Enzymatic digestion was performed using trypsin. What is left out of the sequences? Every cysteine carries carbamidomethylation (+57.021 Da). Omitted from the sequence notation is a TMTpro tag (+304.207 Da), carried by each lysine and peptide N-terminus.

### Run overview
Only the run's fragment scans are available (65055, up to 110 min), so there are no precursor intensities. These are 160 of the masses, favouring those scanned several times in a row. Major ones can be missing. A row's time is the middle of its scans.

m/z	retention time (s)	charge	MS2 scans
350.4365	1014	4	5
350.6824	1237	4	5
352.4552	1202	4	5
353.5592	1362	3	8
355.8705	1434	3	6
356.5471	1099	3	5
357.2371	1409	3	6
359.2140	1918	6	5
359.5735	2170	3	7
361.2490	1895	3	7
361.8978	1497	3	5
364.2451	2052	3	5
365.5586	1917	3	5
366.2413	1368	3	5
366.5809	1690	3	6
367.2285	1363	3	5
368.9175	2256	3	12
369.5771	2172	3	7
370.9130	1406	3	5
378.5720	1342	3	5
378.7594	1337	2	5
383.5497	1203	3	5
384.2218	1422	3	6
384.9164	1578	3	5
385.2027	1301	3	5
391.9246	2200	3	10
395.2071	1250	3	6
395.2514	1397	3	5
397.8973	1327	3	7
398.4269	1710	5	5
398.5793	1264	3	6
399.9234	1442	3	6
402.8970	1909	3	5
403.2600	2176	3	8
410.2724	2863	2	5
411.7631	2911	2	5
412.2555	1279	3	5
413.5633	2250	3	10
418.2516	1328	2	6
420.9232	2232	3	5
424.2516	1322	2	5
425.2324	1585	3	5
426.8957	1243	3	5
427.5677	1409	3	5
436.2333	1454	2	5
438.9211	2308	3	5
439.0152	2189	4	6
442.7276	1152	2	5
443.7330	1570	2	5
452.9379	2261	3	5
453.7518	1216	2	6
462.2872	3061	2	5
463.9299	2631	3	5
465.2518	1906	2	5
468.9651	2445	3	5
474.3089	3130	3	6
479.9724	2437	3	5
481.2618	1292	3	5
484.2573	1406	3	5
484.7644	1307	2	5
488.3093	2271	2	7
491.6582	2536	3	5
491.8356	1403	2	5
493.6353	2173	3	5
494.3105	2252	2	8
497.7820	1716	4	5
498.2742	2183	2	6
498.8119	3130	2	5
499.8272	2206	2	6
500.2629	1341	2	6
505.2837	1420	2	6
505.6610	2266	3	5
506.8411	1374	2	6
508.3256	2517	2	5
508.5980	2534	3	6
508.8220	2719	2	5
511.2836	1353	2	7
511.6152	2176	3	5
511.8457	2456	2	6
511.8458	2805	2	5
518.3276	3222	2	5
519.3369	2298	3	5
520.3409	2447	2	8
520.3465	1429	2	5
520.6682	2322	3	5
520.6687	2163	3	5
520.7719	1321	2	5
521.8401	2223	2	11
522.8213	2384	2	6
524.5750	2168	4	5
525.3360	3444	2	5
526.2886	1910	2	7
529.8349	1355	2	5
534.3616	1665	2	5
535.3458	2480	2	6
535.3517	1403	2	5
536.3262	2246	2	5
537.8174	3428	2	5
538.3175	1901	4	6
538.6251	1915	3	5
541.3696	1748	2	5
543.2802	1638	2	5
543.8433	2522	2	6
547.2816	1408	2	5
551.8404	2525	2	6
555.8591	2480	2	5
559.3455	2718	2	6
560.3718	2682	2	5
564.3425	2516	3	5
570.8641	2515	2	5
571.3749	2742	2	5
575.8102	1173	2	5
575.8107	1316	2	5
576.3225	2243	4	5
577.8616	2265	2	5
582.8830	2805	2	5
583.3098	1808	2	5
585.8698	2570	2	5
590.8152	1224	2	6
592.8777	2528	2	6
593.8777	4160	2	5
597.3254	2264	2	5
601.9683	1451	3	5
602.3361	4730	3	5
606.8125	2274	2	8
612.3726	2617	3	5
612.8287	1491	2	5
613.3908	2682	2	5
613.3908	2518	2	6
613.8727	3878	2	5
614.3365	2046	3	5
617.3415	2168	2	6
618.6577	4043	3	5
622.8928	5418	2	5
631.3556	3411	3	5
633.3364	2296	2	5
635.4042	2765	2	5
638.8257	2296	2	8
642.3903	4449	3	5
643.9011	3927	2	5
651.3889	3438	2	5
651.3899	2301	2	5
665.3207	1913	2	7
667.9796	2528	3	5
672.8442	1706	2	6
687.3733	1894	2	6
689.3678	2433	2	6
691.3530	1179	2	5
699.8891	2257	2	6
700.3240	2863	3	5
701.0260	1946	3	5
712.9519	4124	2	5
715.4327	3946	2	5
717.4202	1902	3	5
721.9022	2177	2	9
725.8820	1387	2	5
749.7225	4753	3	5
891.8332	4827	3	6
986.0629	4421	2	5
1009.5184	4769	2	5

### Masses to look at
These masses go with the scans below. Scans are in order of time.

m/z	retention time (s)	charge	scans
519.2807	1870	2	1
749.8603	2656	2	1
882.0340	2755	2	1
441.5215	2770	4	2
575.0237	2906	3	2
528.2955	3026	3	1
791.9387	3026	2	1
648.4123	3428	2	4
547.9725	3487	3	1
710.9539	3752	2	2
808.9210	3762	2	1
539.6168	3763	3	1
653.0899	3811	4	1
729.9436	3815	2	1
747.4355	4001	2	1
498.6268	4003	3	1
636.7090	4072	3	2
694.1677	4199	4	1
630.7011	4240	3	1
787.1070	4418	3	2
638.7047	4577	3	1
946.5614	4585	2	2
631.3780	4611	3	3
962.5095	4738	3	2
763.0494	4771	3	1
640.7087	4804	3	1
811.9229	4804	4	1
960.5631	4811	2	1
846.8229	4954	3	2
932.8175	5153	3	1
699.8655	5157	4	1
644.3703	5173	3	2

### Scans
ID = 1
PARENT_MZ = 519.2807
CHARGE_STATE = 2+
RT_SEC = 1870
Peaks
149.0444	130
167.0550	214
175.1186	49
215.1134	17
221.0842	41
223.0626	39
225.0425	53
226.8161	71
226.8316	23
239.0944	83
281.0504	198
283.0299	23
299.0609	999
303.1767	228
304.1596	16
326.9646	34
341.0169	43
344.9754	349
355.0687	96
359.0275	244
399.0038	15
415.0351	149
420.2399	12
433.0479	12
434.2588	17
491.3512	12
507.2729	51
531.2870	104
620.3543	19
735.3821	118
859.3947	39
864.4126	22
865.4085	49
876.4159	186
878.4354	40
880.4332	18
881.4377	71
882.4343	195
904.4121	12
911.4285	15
Fragment ions:
175.1186  y1
303.1767  y3
531.2870  y5
507.2729  b2
620.3543  b3
735.3821  b4
215.1134  y2-NH3
Candidate: SDLDAGR (90%)

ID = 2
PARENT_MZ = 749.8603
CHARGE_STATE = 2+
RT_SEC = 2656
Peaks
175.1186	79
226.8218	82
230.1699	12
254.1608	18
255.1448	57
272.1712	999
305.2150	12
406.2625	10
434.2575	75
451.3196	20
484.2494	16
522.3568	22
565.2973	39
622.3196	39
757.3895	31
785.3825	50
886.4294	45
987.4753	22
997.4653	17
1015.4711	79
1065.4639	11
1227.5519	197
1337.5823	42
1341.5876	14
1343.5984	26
Fragment ions:
175.1186  y1
272.1712  y2
484.2494  y4
1065.4639  y9
434.2575  b1
565.2973  b2
622.3196  b3
785.3825  b4
886.4294  b5
1015.4711  b6
1227.5519  b8
254.1608  y2-H2O
255.1448  y2-NH3
997.4653  b6-H2O
406.2625  a1
757.3895  a4
987.4753  a6
305.2150  intact tag
Candidate: EMGYTEPDPR (99%)

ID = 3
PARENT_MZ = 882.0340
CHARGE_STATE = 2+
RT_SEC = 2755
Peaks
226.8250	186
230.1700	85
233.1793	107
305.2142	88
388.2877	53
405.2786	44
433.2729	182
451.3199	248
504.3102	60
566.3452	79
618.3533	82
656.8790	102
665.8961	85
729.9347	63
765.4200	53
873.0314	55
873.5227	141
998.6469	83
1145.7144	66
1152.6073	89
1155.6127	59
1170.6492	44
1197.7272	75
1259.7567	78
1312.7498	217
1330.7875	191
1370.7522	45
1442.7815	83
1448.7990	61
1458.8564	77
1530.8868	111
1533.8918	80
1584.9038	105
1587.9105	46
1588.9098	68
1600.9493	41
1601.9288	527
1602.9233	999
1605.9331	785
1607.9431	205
Fragment ions:
451.3199  y1
566.3452  y2
998.6469  y3
1145.7144  y4
1259.7567  y5
1330.7875  y6
665.8961  y6^2
433.2729  b1
504.3102  b2
618.3533  b3
765.4200  b4
1197.7272  b5
1312.7498  b6
656.8790  b6^2
405.2786  a1
873.0314  precursor-H2O^2
873.5227  precursor-NH3^2
305.2142  intact tag
Candidate: QANFKDK (99%)

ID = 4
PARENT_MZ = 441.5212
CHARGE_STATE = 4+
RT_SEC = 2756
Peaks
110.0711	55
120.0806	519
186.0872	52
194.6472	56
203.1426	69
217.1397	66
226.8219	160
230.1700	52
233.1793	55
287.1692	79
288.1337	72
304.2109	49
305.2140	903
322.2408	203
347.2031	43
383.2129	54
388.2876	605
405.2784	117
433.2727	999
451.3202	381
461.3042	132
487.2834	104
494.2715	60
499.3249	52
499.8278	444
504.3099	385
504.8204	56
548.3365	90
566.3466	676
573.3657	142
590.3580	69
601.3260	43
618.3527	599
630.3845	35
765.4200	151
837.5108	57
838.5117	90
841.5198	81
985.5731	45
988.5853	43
Same neutral mass as scan 3, at another charge and at about the same time. The peaks in common include scan 3's b1, b2, b3, b4, y1 and y2.
Fragment ions:
451.3202  y1
566.3466  y2
499.8278  y3^2
573.3657  y4^2
630.3845  y5^2
433.2727  b1
504.3099  b2
618.3527  b3
765.4200  b4
548.3365  y2-H2O
487.2834  b2-NH3
601.3260  b3-NH3
405.2784  a1
590.3580  a3
186.0872  int. AN
120.0806  immonium F
305.2140  intact tag
Candidate: QANFKDK (99%)

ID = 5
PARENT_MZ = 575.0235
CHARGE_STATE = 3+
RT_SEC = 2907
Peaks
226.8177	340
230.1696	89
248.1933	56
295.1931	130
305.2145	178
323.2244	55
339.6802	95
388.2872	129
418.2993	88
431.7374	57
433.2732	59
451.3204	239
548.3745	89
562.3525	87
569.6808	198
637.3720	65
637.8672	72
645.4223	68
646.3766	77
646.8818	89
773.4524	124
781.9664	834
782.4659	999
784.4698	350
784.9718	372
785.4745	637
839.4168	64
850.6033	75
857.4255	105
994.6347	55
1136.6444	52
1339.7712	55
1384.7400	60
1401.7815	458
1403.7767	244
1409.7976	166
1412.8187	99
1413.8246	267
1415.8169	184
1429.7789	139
Fragment ions: nothing assigned
Candidate: no confident match

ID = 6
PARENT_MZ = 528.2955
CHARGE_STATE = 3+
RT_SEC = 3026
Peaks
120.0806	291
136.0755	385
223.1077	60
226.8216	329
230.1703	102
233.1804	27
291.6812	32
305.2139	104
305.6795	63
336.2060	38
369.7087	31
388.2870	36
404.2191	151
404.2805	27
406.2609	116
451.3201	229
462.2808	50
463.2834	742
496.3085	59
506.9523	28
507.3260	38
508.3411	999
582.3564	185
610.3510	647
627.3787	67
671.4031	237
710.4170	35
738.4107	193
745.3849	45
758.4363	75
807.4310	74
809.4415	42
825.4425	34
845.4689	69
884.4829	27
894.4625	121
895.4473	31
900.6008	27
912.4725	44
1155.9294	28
Fragment ions:
451.3201  y1
508.3411  y2
671.4031  y3
336.2060  y3^2
758.4363  y4
845.4689  y5
406.2609  b1
463.2834  b2
610.3510  b3
738.4107  b4
825.4425  b5
912.4725  b6
807.4310  b5-H2O
894.4625  b6-H2O
895.4473  b6-NH3
582.3564  a3
710.4170  a4
884.4829  a6
120.0806  immonium F
136.0755  immonium Y
305.2139  intact tag
Candidate: TGFQSSYGK (99%)

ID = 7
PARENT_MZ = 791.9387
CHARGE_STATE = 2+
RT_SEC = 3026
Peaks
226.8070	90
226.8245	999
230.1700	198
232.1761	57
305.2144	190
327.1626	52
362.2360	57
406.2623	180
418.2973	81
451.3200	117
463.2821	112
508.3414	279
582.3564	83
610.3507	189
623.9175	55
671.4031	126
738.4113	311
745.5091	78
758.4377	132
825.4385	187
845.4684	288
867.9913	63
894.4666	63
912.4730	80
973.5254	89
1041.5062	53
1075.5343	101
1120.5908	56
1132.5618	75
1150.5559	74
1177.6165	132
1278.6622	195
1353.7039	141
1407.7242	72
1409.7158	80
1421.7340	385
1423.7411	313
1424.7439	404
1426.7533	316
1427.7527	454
The same neutral mass as scan 6, at another charge and at about the same time. The peaks in common include that scan's b4, b5, b6, y1, y2, y3, y4 and y5.
Fragment ions:
451.3200  y1
508.3414  y2
671.4031  y3
758.4377  y4
845.4684  y5
973.5254  y6
1120.5908  y7
1177.6165  y8
406.2623  b1
463.2821  b2
610.3507  b3
738.4113  b4
825.4385  b5
912.4730  b6
1075.5343  b7
1132.5618  b8
894.4666  b6-H2O
582.3564  a3
305.2144  intact tag
Candidate: TGFQSSYGK (99%)

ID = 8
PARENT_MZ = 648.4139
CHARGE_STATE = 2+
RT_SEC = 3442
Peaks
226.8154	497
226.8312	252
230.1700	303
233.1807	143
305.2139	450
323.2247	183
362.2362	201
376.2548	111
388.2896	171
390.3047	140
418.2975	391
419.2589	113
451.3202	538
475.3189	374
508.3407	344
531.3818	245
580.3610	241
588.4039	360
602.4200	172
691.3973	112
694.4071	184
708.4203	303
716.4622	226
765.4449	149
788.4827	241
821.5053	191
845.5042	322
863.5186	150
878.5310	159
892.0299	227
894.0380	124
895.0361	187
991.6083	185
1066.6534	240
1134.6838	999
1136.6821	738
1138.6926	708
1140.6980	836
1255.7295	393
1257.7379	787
Fragment ions:
451.3202  y1
508.3407  y2
694.4071  y4
765.4449  y5
878.5310  y6
418.2975  b1
531.3818  b2
602.4200  b3
788.4827  b5
845.5042  b6
390.3047  a1
305.2139  intact tag
Candidate: LIAAN(deam)GK (95%)

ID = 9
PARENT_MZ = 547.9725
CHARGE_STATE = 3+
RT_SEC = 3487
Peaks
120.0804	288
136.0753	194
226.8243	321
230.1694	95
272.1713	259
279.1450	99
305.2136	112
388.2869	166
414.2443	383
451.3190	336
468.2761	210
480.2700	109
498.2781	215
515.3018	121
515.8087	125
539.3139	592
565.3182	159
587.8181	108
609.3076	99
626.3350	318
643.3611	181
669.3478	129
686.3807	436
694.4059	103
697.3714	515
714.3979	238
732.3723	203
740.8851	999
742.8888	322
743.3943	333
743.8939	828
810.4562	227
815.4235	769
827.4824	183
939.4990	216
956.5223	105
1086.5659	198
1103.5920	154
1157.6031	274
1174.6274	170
Fragment ions:
272.1713  y2
515.3018  y4
643.3611  y5
714.3979  y6
827.4824  y7
414.2443  y7^2
956.5223  y8
1103.5920  y9
1174.6274  y10
587.8181  y10^2
468.2761  b1
539.3139  b2
686.3807  b3
815.4235  b4
498.2781  y4-NH3
626.3350  y5-NH3
697.3714  y6-NH3
810.4562  y7-NH3
939.4990  y8-NH3
1086.5659  y9-NH3
1157.6031  y10-NH3
120.0804  immonium F
136.0753  immonium Y
305.2136  intact tag
Candidate: YAFELAQSRPR (99%)

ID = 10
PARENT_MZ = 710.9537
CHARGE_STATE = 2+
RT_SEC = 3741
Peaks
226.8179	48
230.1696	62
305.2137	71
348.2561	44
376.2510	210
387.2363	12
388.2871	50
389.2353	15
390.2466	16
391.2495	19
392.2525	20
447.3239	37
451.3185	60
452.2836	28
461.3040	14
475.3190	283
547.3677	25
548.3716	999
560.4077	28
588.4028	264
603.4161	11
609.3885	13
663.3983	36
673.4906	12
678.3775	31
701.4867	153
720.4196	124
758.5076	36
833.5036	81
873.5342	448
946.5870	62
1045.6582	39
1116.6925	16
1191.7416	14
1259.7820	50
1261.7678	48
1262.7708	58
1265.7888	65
Fragment ions:
451.3185  y1
548.3716  y2
663.3983  y3
720.4196  y4
833.5036  y5
946.5870  y6
1045.6582  y7
376.2510  b1
475.3190  b2
588.4028  b3
701.4867  b4
758.5076  b5
873.5342  b6
348.2561  a1
447.3239  a2
560.4077  a3
673.4906  a4
305.2137  intact tag
Candidate: AVIIGDPK (99%)

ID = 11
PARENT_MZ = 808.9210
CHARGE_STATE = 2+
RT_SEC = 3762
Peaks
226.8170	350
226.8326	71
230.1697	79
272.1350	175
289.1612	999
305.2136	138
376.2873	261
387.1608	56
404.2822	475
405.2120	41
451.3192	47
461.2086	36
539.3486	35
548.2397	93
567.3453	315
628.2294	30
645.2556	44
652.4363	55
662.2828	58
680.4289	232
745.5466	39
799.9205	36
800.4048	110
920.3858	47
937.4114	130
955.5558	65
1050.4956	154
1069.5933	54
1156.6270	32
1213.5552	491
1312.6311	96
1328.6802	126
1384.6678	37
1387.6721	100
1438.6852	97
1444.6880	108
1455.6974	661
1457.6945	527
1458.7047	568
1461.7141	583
Fragment ions:
289.1612  y2
461.2086  y4
548.2397  y5
662.2828  y6
937.4114  y8
1050.4956  y9
1213.5552  y10
404.2822  b1
567.3453  b2
680.4289  b3
955.5558  b5
1069.5933  b6
1156.6270  b7
1328.6802  b9
272.1350  y2-NH3
387.1608  y3-NH3
645.2556  y6-NH3
920.3858  y8-NH3
376.2873  a1
539.3486  a2
652.4363  a3
799.9205  precursor-H2O^2
800.4048  precursor-NH3^2
405.2120  int. YIQ
305.2136  intact tag
Candidate: VYIQFNSGDNR (99%)

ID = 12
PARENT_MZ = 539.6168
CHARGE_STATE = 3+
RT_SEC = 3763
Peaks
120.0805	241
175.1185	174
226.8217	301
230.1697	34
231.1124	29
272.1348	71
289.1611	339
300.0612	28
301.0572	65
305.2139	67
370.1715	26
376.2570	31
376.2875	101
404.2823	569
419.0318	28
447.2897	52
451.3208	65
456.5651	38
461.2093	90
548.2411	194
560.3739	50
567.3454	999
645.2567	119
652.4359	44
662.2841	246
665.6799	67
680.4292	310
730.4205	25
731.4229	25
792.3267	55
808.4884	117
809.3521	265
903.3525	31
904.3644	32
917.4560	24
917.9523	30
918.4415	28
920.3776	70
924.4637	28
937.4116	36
The same neutral mass as scan 11, at another charge and at about the same time. Recurring here: scan 11's b1, b2, b3, y2, y4, y5, y6 and y8.
Fragment ions:
175.1185  y1
289.1611  y2
461.2093  y4
548.2411  y5
662.2841  y6
809.3521  y7
937.4116  y8
404.2823  b1
567.3454  b2
680.4292  b3
808.4884  b4
272.1348  y2-NH3
645.2567  y6-NH3
792.3267  y7-NH3
920.3776  y8-NH3
376.2875  a1
652.4359  a3
120.0805  immonium F
305.2139  intact tag
Candidate: VYIQFNSGDNR (99%)

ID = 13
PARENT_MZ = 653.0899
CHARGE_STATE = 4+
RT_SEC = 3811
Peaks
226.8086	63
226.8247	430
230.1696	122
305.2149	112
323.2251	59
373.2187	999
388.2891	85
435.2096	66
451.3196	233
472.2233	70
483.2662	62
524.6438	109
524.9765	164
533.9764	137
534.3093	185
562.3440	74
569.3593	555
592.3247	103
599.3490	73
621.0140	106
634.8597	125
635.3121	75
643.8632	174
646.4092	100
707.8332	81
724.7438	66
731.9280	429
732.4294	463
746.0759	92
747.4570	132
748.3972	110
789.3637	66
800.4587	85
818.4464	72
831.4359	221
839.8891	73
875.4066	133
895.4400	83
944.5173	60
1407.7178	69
Fragment ions:
483.2662  y5
707.8332  y12^2
472.2233  y12^3
789.3637  y13^2
839.8891  y14^2
875.4066  y15^2
646.4092  b3
747.4570  b4
305.2149  intact tag
Candidate: ILDTLATYHEQHRDEPGPGR (90%)

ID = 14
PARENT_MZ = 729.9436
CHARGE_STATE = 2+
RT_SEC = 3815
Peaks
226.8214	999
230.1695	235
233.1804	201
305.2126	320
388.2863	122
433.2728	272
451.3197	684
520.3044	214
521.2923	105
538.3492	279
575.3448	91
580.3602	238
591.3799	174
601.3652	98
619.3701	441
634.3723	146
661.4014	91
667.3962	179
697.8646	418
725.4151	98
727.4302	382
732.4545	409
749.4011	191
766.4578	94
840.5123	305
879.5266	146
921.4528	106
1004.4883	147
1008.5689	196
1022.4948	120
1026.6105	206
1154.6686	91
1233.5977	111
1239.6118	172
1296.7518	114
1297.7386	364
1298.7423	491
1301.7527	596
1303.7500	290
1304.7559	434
Fragment ions:
451.3197  y1
580.3602  y2
727.4302  y3
840.5123  y4
1026.6105  y6
433.2728  b1
520.3044  b2
619.3701  b3
732.4545  b4
879.5266  b5
1008.5689  b6
601.3652  b3-H2O
591.3799  a3
305.2126  intact tag
Candidate: QSVIFEK (99%)

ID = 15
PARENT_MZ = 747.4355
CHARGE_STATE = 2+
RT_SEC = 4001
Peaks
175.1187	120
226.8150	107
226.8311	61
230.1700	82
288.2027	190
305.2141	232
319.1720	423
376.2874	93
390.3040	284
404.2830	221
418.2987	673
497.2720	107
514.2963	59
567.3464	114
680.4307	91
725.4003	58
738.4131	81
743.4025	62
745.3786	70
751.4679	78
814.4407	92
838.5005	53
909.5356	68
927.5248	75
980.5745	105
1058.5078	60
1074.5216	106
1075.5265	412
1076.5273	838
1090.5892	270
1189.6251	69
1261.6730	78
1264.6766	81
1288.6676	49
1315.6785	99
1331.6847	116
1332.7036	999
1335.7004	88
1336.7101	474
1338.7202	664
Fragment ions:
175.1187  y1
288.2027  y2
514.2963  y4
743.4025  y7
814.4407  y8
927.5248  y9
1090.5892  y10
404.2830  b1
567.3464  b2
680.4307  b3
751.4679  b4
838.5005  b5
909.5356  b6
980.5745  b7
497.2720  y4-NH3
725.4003  y7-H2O
376.2874  a1
305.2141  intact tag
Candidate: VYLASAAPEIR (99%)

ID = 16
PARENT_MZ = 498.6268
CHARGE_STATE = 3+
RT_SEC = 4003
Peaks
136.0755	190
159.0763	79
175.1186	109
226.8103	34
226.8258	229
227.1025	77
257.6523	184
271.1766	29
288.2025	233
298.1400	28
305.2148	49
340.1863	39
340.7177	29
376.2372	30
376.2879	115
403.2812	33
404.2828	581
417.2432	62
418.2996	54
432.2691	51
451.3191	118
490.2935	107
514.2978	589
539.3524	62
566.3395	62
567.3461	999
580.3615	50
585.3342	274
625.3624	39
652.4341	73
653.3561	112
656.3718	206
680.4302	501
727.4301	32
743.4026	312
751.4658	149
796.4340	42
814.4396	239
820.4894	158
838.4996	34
Same neutral mass as scan 15, in a different charge state and at about the same time. Shared peaks include scan 15's b3, b4, b5, y1, y2, y4, y7 and y8.
Fragment ions:
175.1186  y1
288.2025  y2
417.2432  y3
514.2978  y4
257.6523  y4^2
585.3342  y5
656.3718  y6
743.4026  y7
814.4396  y8
404.2828  b1
567.3461  b2
680.4302  b3
751.4658  b4
838.4996  b5
271.1766  y2-NH3
796.4340  y8-H2O
820.4894  b5-H2O
376.2879  a1
539.3524  a2
652.4341  a3
159.0763  int. AS
227.1025  int. PE
298.1400  int. APE
340.1863  int. PEI
136.0755  immonium Y
305.2148  intact tag
Candidate: VYLASAAPEIR (99%)

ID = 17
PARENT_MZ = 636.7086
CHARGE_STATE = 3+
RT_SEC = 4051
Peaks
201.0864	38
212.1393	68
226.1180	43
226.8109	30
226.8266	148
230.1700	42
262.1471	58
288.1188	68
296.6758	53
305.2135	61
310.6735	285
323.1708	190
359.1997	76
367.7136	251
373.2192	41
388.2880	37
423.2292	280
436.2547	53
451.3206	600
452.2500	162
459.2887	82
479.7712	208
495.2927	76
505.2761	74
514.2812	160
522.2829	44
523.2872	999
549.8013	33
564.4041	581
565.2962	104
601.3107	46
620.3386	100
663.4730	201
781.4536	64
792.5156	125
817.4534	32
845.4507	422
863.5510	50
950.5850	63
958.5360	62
Fragment ions:
451.3206  y1
564.4041  y2
663.4730  y3
792.5156  y4
863.5510  y5
950.5850  y6
452.2500  b1
523.2872  b2
620.3386  b3
845.4507  b5
958.5360  b6
459.2887  b2-CH4SO
505.2761  b2-H2O
781.4536  b5-CH4SO
495.2927  a2
817.4534  a5
201.0864  int. AE
226.1180  int. PQ
288.1188  int. SAE
323.1708  int. PPQ
436.2547  int. PPQI
305.2135  intact tag
Candidate: M(ox)APPQISAEVLK (99%)

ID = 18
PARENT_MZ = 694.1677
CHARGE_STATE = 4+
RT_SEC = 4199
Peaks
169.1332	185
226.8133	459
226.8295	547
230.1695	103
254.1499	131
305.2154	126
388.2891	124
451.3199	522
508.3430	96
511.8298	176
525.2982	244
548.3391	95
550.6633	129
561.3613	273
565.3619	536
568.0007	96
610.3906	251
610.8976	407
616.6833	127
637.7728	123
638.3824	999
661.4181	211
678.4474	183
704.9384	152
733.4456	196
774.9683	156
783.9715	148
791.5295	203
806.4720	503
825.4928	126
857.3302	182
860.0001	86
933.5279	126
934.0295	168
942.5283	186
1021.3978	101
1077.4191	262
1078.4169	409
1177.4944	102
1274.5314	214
Fragment ions:
451.3199  y1
565.3619  y2
678.4474  y3
791.5295  y4
511.8298  b4^2
561.3613  b5^2
610.8976  b6^2
661.4181  b7^2
704.9384  b8^2
733.4456  b9^2
783.9715  b10^2
942.5283  b13^2
548.3391  y2-NH3
774.9683  b10-H2O^2
825.4928  b11-H2O^2
933.5279  b13-H2O^2
305.2154  intact tag
934.0295  b13-H2O^2 13C
Candidate: DKAVVVTSGTTSEVLLNK (99%)

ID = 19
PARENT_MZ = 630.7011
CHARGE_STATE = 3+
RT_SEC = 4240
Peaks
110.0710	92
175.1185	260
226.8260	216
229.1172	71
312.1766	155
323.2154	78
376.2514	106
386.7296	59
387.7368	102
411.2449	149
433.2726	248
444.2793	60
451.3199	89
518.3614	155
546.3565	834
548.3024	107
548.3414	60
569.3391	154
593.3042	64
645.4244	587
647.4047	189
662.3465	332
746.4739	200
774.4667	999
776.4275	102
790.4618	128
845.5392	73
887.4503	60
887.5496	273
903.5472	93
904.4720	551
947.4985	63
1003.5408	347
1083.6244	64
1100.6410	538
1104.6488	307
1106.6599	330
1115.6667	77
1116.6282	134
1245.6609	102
Fragment ions:
175.1185  y1
312.1766  y2
411.2449  y3
548.3024  y4
662.3465  y5
904.4720  y7
1003.5408  y8
1116.6282  y9
1245.6609  y10
376.2514  b1
433.2726  b2
546.3565  b3
645.4244  b4
774.4667  b5
887.5496  b6
1115.6667  b8
887.4503  y7-NH3
518.3614  a3
746.4739  a5
229.1172  int. VE
110.0710  immonium H
Candidate: AGLVELVEINHVHR (99%)

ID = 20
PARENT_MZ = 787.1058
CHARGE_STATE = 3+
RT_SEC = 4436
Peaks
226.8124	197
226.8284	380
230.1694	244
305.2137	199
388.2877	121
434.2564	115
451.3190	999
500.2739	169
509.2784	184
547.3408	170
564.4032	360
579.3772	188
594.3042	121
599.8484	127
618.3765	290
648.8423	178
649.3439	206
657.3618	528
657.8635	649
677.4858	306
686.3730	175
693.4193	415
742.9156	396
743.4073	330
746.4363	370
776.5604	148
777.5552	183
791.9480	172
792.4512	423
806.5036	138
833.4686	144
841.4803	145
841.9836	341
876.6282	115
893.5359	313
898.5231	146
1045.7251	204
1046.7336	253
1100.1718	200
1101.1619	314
Fragment ions:
451.3190  y1
579.3772  y2
693.4193  y3
806.5036  y4
893.5359  y5
434.2564  b1
547.3408  b2
618.3765  b3
746.4363  b4
833.4686  b5
305.2137  intact tag
Candidate: ELAQSTTNFGISLNQK (99%)

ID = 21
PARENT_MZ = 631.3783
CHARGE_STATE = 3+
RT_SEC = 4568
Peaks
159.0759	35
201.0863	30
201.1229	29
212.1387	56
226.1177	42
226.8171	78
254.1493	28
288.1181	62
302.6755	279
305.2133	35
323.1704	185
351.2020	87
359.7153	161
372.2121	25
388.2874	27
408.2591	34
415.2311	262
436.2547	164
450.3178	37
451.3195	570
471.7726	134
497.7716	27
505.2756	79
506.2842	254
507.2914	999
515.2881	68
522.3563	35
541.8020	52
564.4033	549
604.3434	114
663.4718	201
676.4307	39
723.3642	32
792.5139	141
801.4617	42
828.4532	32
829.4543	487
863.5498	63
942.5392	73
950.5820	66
Compared with scan 17, this peptide measures about 15.99 Da lighter. The peaks in common include scan 17's y1, y2, y3, y4, y5 and y6. Shifted by that mass: scan 17's b1 to 436.2547, b2 to 507.2914, b3 to 604.3434, b5 to 829.4543, b6 to 942.5392.
Fragment ions:
451.3195  y1
564.4033  y2
663.4718  y3
792.5139  y4
863.5498  y5
950.5820  y6
436.2547  b1
507.2914  b2
604.3434  b3
829.4543  b5
942.5392  b6
408.2591  a1
801.4617  a5
159.0759  int. SA
201.0863  int. AE
201.1229  int. IS
226.1177  int. PQ
288.1181  int. SAE
323.1704  int. PPQ
305.2133  intact tag
Candidate: MAPPQISAEVLK (99%)

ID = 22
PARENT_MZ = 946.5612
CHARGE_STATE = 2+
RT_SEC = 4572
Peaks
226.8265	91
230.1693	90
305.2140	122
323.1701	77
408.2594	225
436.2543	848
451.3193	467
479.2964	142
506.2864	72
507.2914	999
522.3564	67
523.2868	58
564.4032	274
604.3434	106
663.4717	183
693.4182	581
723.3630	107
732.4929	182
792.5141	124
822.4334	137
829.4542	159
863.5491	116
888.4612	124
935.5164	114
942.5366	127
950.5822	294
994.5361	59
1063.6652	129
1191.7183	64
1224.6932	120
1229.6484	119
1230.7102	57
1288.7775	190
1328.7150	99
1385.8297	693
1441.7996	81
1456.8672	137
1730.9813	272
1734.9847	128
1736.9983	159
The same neutral mass as scan 21, at another charge and at about the same time. Shared peaks include that scan's b5, b6, y1, y2, y3, y4, y5 and y6.
Fragment ions:
451.3193  y1
564.4032  y2
663.4717  y3
792.5141  y4
863.5491  y5
950.5822  y6
1063.6652  y7
1191.7183  y8
1288.7775  y9
1385.8297  y10
693.4182  y10^2
1456.8672  y11
436.2543  b1
507.2914  b2
604.3434  b3
829.4542  b5
942.5366  b6
1229.6484  b9
1328.7150  b10
1441.7996  b11
408.2594  a1
479.2964  a2
323.1701  int. PPQ
523.2868  int. PPQIS
305.2140  intact tag
Candidate: MAPPQISAEVLK (99%)

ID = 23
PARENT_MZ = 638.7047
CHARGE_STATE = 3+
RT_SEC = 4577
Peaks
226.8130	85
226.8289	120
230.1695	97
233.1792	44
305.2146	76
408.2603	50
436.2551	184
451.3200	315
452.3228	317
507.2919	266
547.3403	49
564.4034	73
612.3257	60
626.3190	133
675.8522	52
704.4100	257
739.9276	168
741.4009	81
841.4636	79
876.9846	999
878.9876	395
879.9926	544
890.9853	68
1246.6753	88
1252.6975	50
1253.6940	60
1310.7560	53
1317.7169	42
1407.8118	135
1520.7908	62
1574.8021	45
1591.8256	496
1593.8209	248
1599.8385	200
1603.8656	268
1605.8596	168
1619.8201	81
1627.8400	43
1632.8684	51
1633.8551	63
Fragment ions:
451.3200  y1
564.4034  y2
1310.7560  y9
1407.8118  y10
704.4100  y10^2
739.9276  y11^2
436.2551  b1
507.2919  b2
408.2603  a1
305.2146  intact tag
Candidate: MAPPQISAEVLK + a sodium ion in place of a proton (+21.982 Da) (site open) (40%)

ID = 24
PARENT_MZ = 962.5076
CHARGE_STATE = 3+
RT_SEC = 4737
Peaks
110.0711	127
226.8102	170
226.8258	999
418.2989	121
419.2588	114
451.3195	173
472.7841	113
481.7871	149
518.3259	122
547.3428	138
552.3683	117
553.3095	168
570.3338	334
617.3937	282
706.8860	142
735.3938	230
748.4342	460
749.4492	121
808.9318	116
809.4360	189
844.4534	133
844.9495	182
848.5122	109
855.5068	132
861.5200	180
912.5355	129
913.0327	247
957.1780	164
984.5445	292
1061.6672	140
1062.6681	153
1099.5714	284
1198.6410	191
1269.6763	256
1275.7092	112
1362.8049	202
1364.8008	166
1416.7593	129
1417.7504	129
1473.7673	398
Fragment ions:
570.3338  y5
855.5068  y8
984.5445  y9
1099.5714  y10
1198.6410  y11
1269.6763  y12
1416.7593  y13
1473.7673  y14
419.2588  b1
518.3259  b2
617.3937  b3
748.4342  b4
861.5200  b5
1275.7092  b9
706.8860  b10^2
735.3938  b11^2
808.9318  b12^2
844.4534  b13^2
553.3095  y5-NH3
110.0711  immonium H
809.4360  b12^2 13C
844.9495  b13^2 13C
1417.7504  y13 13C
Candidate: NVVMITAQNHGFAVDEATLPANLR (90%)

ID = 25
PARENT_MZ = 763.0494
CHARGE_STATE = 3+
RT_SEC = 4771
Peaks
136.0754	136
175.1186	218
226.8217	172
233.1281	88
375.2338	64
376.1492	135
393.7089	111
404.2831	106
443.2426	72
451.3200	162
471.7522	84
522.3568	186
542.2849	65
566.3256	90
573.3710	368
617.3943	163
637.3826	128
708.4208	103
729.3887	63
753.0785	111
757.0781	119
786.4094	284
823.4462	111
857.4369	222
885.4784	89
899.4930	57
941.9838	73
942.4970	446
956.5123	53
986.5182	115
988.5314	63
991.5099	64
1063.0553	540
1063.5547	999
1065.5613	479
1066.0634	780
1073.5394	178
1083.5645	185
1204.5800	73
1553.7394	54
Fragment ions:
451.3200  y1
522.3568  y2
637.3826  y3
708.4208  y4
823.4462  y5
986.5182  y6
1083.5645  y7
542.2849  y7^2
566.3256  b2
729.3887  b3
786.4094  b4
885.4784  b5
942.4970  b6
1073.5394  b7
1204.5800  b8
1065.5613  y7-H2O
376.1492  int. PYD
136.0754  immonium Y
Candidate: FNYGVGMMPYDADAK (99%)

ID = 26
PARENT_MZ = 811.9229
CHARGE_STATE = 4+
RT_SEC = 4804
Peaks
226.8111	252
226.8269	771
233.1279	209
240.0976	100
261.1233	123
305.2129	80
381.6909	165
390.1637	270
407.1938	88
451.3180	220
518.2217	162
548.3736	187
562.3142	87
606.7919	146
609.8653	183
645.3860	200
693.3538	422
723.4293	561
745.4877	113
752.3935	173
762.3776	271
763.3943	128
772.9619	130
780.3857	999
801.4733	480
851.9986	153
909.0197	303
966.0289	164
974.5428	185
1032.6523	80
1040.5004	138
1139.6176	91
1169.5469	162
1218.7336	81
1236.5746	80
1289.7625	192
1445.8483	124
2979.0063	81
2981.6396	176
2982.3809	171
Fragment ions:
451.3180  y1
548.3736  y2
1032.6523  y6
1218.7336  y7
609.8653  y7^2
1289.7625  y8
645.3860  y8^2
1445.8483  y10
723.4293  y10^2
772.9619  y11^2
801.4733  y12^2
851.9986  y13^2
909.0197  y14^2
974.5428  y15^2
562.3142  b3
693.3538  b4
780.3857  b5
1040.5004  b7
1169.5469  b8
966.0289  y15-NH3^2
762.3776  b5-H2O
752.3935  a5
233.1279  int. PY-CO
261.1233  int. PY
390.1637  int. PYE
518.2217  int. PYEQ
305.2129  intact tag
Candidate: EAGMSPYEQMNTGVGVAWSQLRPK (99%)

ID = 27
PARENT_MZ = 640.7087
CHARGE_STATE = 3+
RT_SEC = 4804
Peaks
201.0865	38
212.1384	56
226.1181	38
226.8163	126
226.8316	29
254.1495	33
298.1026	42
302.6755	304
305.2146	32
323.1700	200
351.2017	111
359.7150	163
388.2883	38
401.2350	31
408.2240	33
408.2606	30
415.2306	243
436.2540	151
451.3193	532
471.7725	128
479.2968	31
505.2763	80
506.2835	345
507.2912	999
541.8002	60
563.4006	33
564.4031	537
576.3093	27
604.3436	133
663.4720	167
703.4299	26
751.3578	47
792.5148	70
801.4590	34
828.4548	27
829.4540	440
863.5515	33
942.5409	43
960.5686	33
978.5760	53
Against scan 21, the neutral mass is about 27.99 Da heavier. Shared peaks include that scan's b3, b5, b6, y1, y2, y3, y4 and y5. Moved by the same mass: that scan's y6 to 978.5760.
Fragment ions:
451.3193  y1
564.4031  y2
663.4720  y3
792.5148  y4
863.5515  y5
978.5760  y6
436.2540  b1
507.2912  b2
604.3436  b3
829.4540  b5
942.5409  b6
960.5686  y6-H2O
408.2606  a1
479.2968  a2
801.4590  a5
201.0865  int. AE
226.1181  int. PQ
323.1700  int. PPQ
305.2146  intact tag
Candidate: MAPPQIS(fo)AEVLK (90%)

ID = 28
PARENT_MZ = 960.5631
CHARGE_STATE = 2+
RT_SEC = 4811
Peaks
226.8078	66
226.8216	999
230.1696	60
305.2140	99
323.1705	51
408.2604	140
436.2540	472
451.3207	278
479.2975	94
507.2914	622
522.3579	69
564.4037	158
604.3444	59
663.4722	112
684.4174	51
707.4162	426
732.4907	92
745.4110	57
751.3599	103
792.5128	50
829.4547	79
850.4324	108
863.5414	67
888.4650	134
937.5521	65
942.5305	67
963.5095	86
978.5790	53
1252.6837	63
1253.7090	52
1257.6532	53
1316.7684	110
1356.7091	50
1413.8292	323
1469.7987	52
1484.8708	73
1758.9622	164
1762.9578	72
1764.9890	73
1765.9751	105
Same neutral mass as scan 27, in a different charge state and at about the same time. The peaks in common include scan 27's b3, b5, b6, y1, y2, y3, y4 and y6.
Fragment ions:
451.3207  y1
564.4037  y2
663.4722  y3
792.5128  y4
978.5790  y6
1316.7684  y9
1413.8292  y10
707.4162  y10^2
1484.8708  y11
436.2540  b1
507.2914  b2
604.3444  b3
829.4547  b5
942.5305  b6
1257.6532  b9
1356.7091  b10
1469.7987  b11
408.2604  a1
479.2975  a2
323.1705  int. PPQ
305.2140  intact tag
Candidate: MAPPQIS(fo)AEVLK (90%)

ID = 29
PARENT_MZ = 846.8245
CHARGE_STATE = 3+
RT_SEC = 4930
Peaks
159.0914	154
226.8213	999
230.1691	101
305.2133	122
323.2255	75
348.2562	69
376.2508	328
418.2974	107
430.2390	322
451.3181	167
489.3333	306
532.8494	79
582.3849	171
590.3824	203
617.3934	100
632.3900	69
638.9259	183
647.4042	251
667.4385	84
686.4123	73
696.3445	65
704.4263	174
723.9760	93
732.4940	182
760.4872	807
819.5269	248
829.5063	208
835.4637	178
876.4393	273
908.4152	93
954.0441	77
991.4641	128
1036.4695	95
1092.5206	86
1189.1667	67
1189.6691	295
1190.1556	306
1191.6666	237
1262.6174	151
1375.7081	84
Fragment ions:
876.4393  y8
991.4641  y9
1092.5206  y10
1262.6174  y12
1375.7081  y13
954.0441  y15^2
418.2974  b1
632.3900  b3
532.8494  b4^2
582.3849  b5^2
638.9259  b6^2
667.4385  b7^2
723.9760  b8^2
647.4042  int. VDK
760.4872  int. DKVI
305.2133  intact tag
Candidate: LVDKVIGITN(deam)EEAISTAR (98%)

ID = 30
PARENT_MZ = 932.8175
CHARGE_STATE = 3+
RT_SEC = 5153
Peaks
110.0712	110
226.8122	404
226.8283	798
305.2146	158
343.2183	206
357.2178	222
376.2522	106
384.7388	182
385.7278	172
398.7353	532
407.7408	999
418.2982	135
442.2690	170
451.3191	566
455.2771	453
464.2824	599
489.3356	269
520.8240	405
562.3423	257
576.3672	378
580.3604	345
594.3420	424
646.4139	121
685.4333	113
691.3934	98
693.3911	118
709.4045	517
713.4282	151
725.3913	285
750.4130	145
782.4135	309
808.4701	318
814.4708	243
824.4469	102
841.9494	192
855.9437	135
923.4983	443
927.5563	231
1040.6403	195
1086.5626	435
Fragment ions:
451.3191  y1
580.3604  y2
709.4045  y3
808.4701  y4
923.4983  y5
1086.5626  y6
376.2522  b1
489.3356  b2
576.3672  b3
713.4282  b4
357.2178  b4^2
814.4708  b5
407.7408  b5^2
927.5563  b6
464.2824  b6^2
1040.6403  b7
520.8240  b7^2
594.3420  b8^2
725.3913  b10^2
782.4135  b11^2
855.9437  b12^2
691.3934  y3-H2O
398.7353  b5-H2O^2
455.2771  b6-H2O^2
685.4333  a4
110.0712  immonium H
305.2146  intact tag
Candidate: ALSHTLLM(ox)FDNFYDVEEK (99%)

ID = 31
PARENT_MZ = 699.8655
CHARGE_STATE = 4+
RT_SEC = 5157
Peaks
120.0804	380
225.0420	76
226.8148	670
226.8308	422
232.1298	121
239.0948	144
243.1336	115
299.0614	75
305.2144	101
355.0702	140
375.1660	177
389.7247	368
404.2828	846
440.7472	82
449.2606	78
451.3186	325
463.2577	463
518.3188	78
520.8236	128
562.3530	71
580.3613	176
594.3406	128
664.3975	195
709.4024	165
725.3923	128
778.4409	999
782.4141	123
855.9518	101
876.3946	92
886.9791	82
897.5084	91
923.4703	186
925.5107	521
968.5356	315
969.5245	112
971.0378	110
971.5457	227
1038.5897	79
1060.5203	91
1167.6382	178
Same neutral mass as scan 30, at another charge and at about the same time. Recurring here: scan 30's b7^2, b8^2, b10^2, b11^2, b12^2, y1, y2 and y3.
Fragment ions:
451.3186  y1
580.3613  y2
709.4024  y3
520.8236  b7^2
594.3406  b8^2
725.3923  b10^2
782.4141  b11^2
855.9518  b12^2
562.3530  y2-H2O
120.0804  immonium F
305.2144  intact tag
Candidate: ALSHTLLM(ox)FDNFYDVEEK (90%)

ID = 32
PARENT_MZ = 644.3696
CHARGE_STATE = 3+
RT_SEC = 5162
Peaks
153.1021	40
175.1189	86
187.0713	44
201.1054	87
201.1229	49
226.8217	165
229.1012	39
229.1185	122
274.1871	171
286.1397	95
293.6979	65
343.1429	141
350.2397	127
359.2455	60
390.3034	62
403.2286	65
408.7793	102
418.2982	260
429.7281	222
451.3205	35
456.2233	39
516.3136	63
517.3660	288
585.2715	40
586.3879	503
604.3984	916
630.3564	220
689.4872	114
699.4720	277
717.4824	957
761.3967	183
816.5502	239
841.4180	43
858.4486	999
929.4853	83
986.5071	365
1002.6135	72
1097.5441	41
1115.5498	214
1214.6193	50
Fragment ions:
175.1189  y1
274.1871  y2
403.2286  y3
516.3136  y4
630.3564  y5
761.3967  y6
858.4486  y7
429.7281  y7^2
929.4853  y8
986.5071  y9
1115.5498  y10
1214.6193  y11
418.2982  b1
517.3660  b2
604.3984  b3
717.4824  b4
816.5502  b5
1002.6135  b7
841.4180  y7-NH3
1097.5441  y10-H2O
586.3879  b3-H2O
699.4720  b4-H2O
390.3034  a1
689.4872  a4
187.0713  int. EG
201.1054  int. PM-CO
201.1229  int. SI
229.1012  int. PM
229.1185  int. VE
286.1397  int. VEG
343.1429  int. PMN
456.2233  int. PMNI
585.2715  int. PMNIE
Candidate: LVSIVEGAPMNIEVR (50%); or LVSLVEGAPMNIEVR (50%)
Leucine and isoleucine cannot be told apart here.

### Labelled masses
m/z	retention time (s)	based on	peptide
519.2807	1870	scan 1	SDLDAGR
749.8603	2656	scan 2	EMGYTEPDPR
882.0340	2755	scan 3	QANFKDK
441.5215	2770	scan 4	QANFKDK
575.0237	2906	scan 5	unknown
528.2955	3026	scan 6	TGFQSSYGK
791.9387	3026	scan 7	TGFQSSYGK
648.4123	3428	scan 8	LIAAN(deam)GK
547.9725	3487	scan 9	YAFELAQSRPR
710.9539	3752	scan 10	AVIIGDPK
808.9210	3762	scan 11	VYIQFNSGDNR
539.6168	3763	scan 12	VYIQFNSGDNR
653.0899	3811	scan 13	ILDTLATYHEQHRDEPGPGR
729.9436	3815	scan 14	QSVIFEK
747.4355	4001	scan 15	VYLASAAPEIR
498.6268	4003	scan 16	VYLASAAPEIR
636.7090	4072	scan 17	M(ox)APPQISAEVLK
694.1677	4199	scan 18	DKAVVVTSGTTSEVLLNK
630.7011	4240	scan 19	AGLVELVEINHVHR
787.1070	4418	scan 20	ELAQSTTNFGISLNQK
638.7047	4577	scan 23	MAPPQISAEVLK plus a sodium ion in place of a proton (+21.982 Da), site not determined (only a guess)
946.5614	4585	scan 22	MAPPQISAEVLK
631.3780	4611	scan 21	MAPPQISAEVLK
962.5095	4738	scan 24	NVVMITAQNHGFAVDEATLPANLR
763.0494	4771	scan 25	FNYGVGMMPYDADAK
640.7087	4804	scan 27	MAPPQIS(fo)AEVLK
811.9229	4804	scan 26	EAGMSPYEQMNTGVGVAWSQLRPK
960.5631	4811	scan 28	MAPPQIS(fo)AEVLK
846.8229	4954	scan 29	LVDKVIGITN(deam)EEAISTAR
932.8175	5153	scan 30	ALSHTLLM(ox)FDNFYDVEEK
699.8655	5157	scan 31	ALSHTLLM(ox)FDNFYDVEEK
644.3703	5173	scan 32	LVSIVEGAPMNIEVR (I or L uncertain)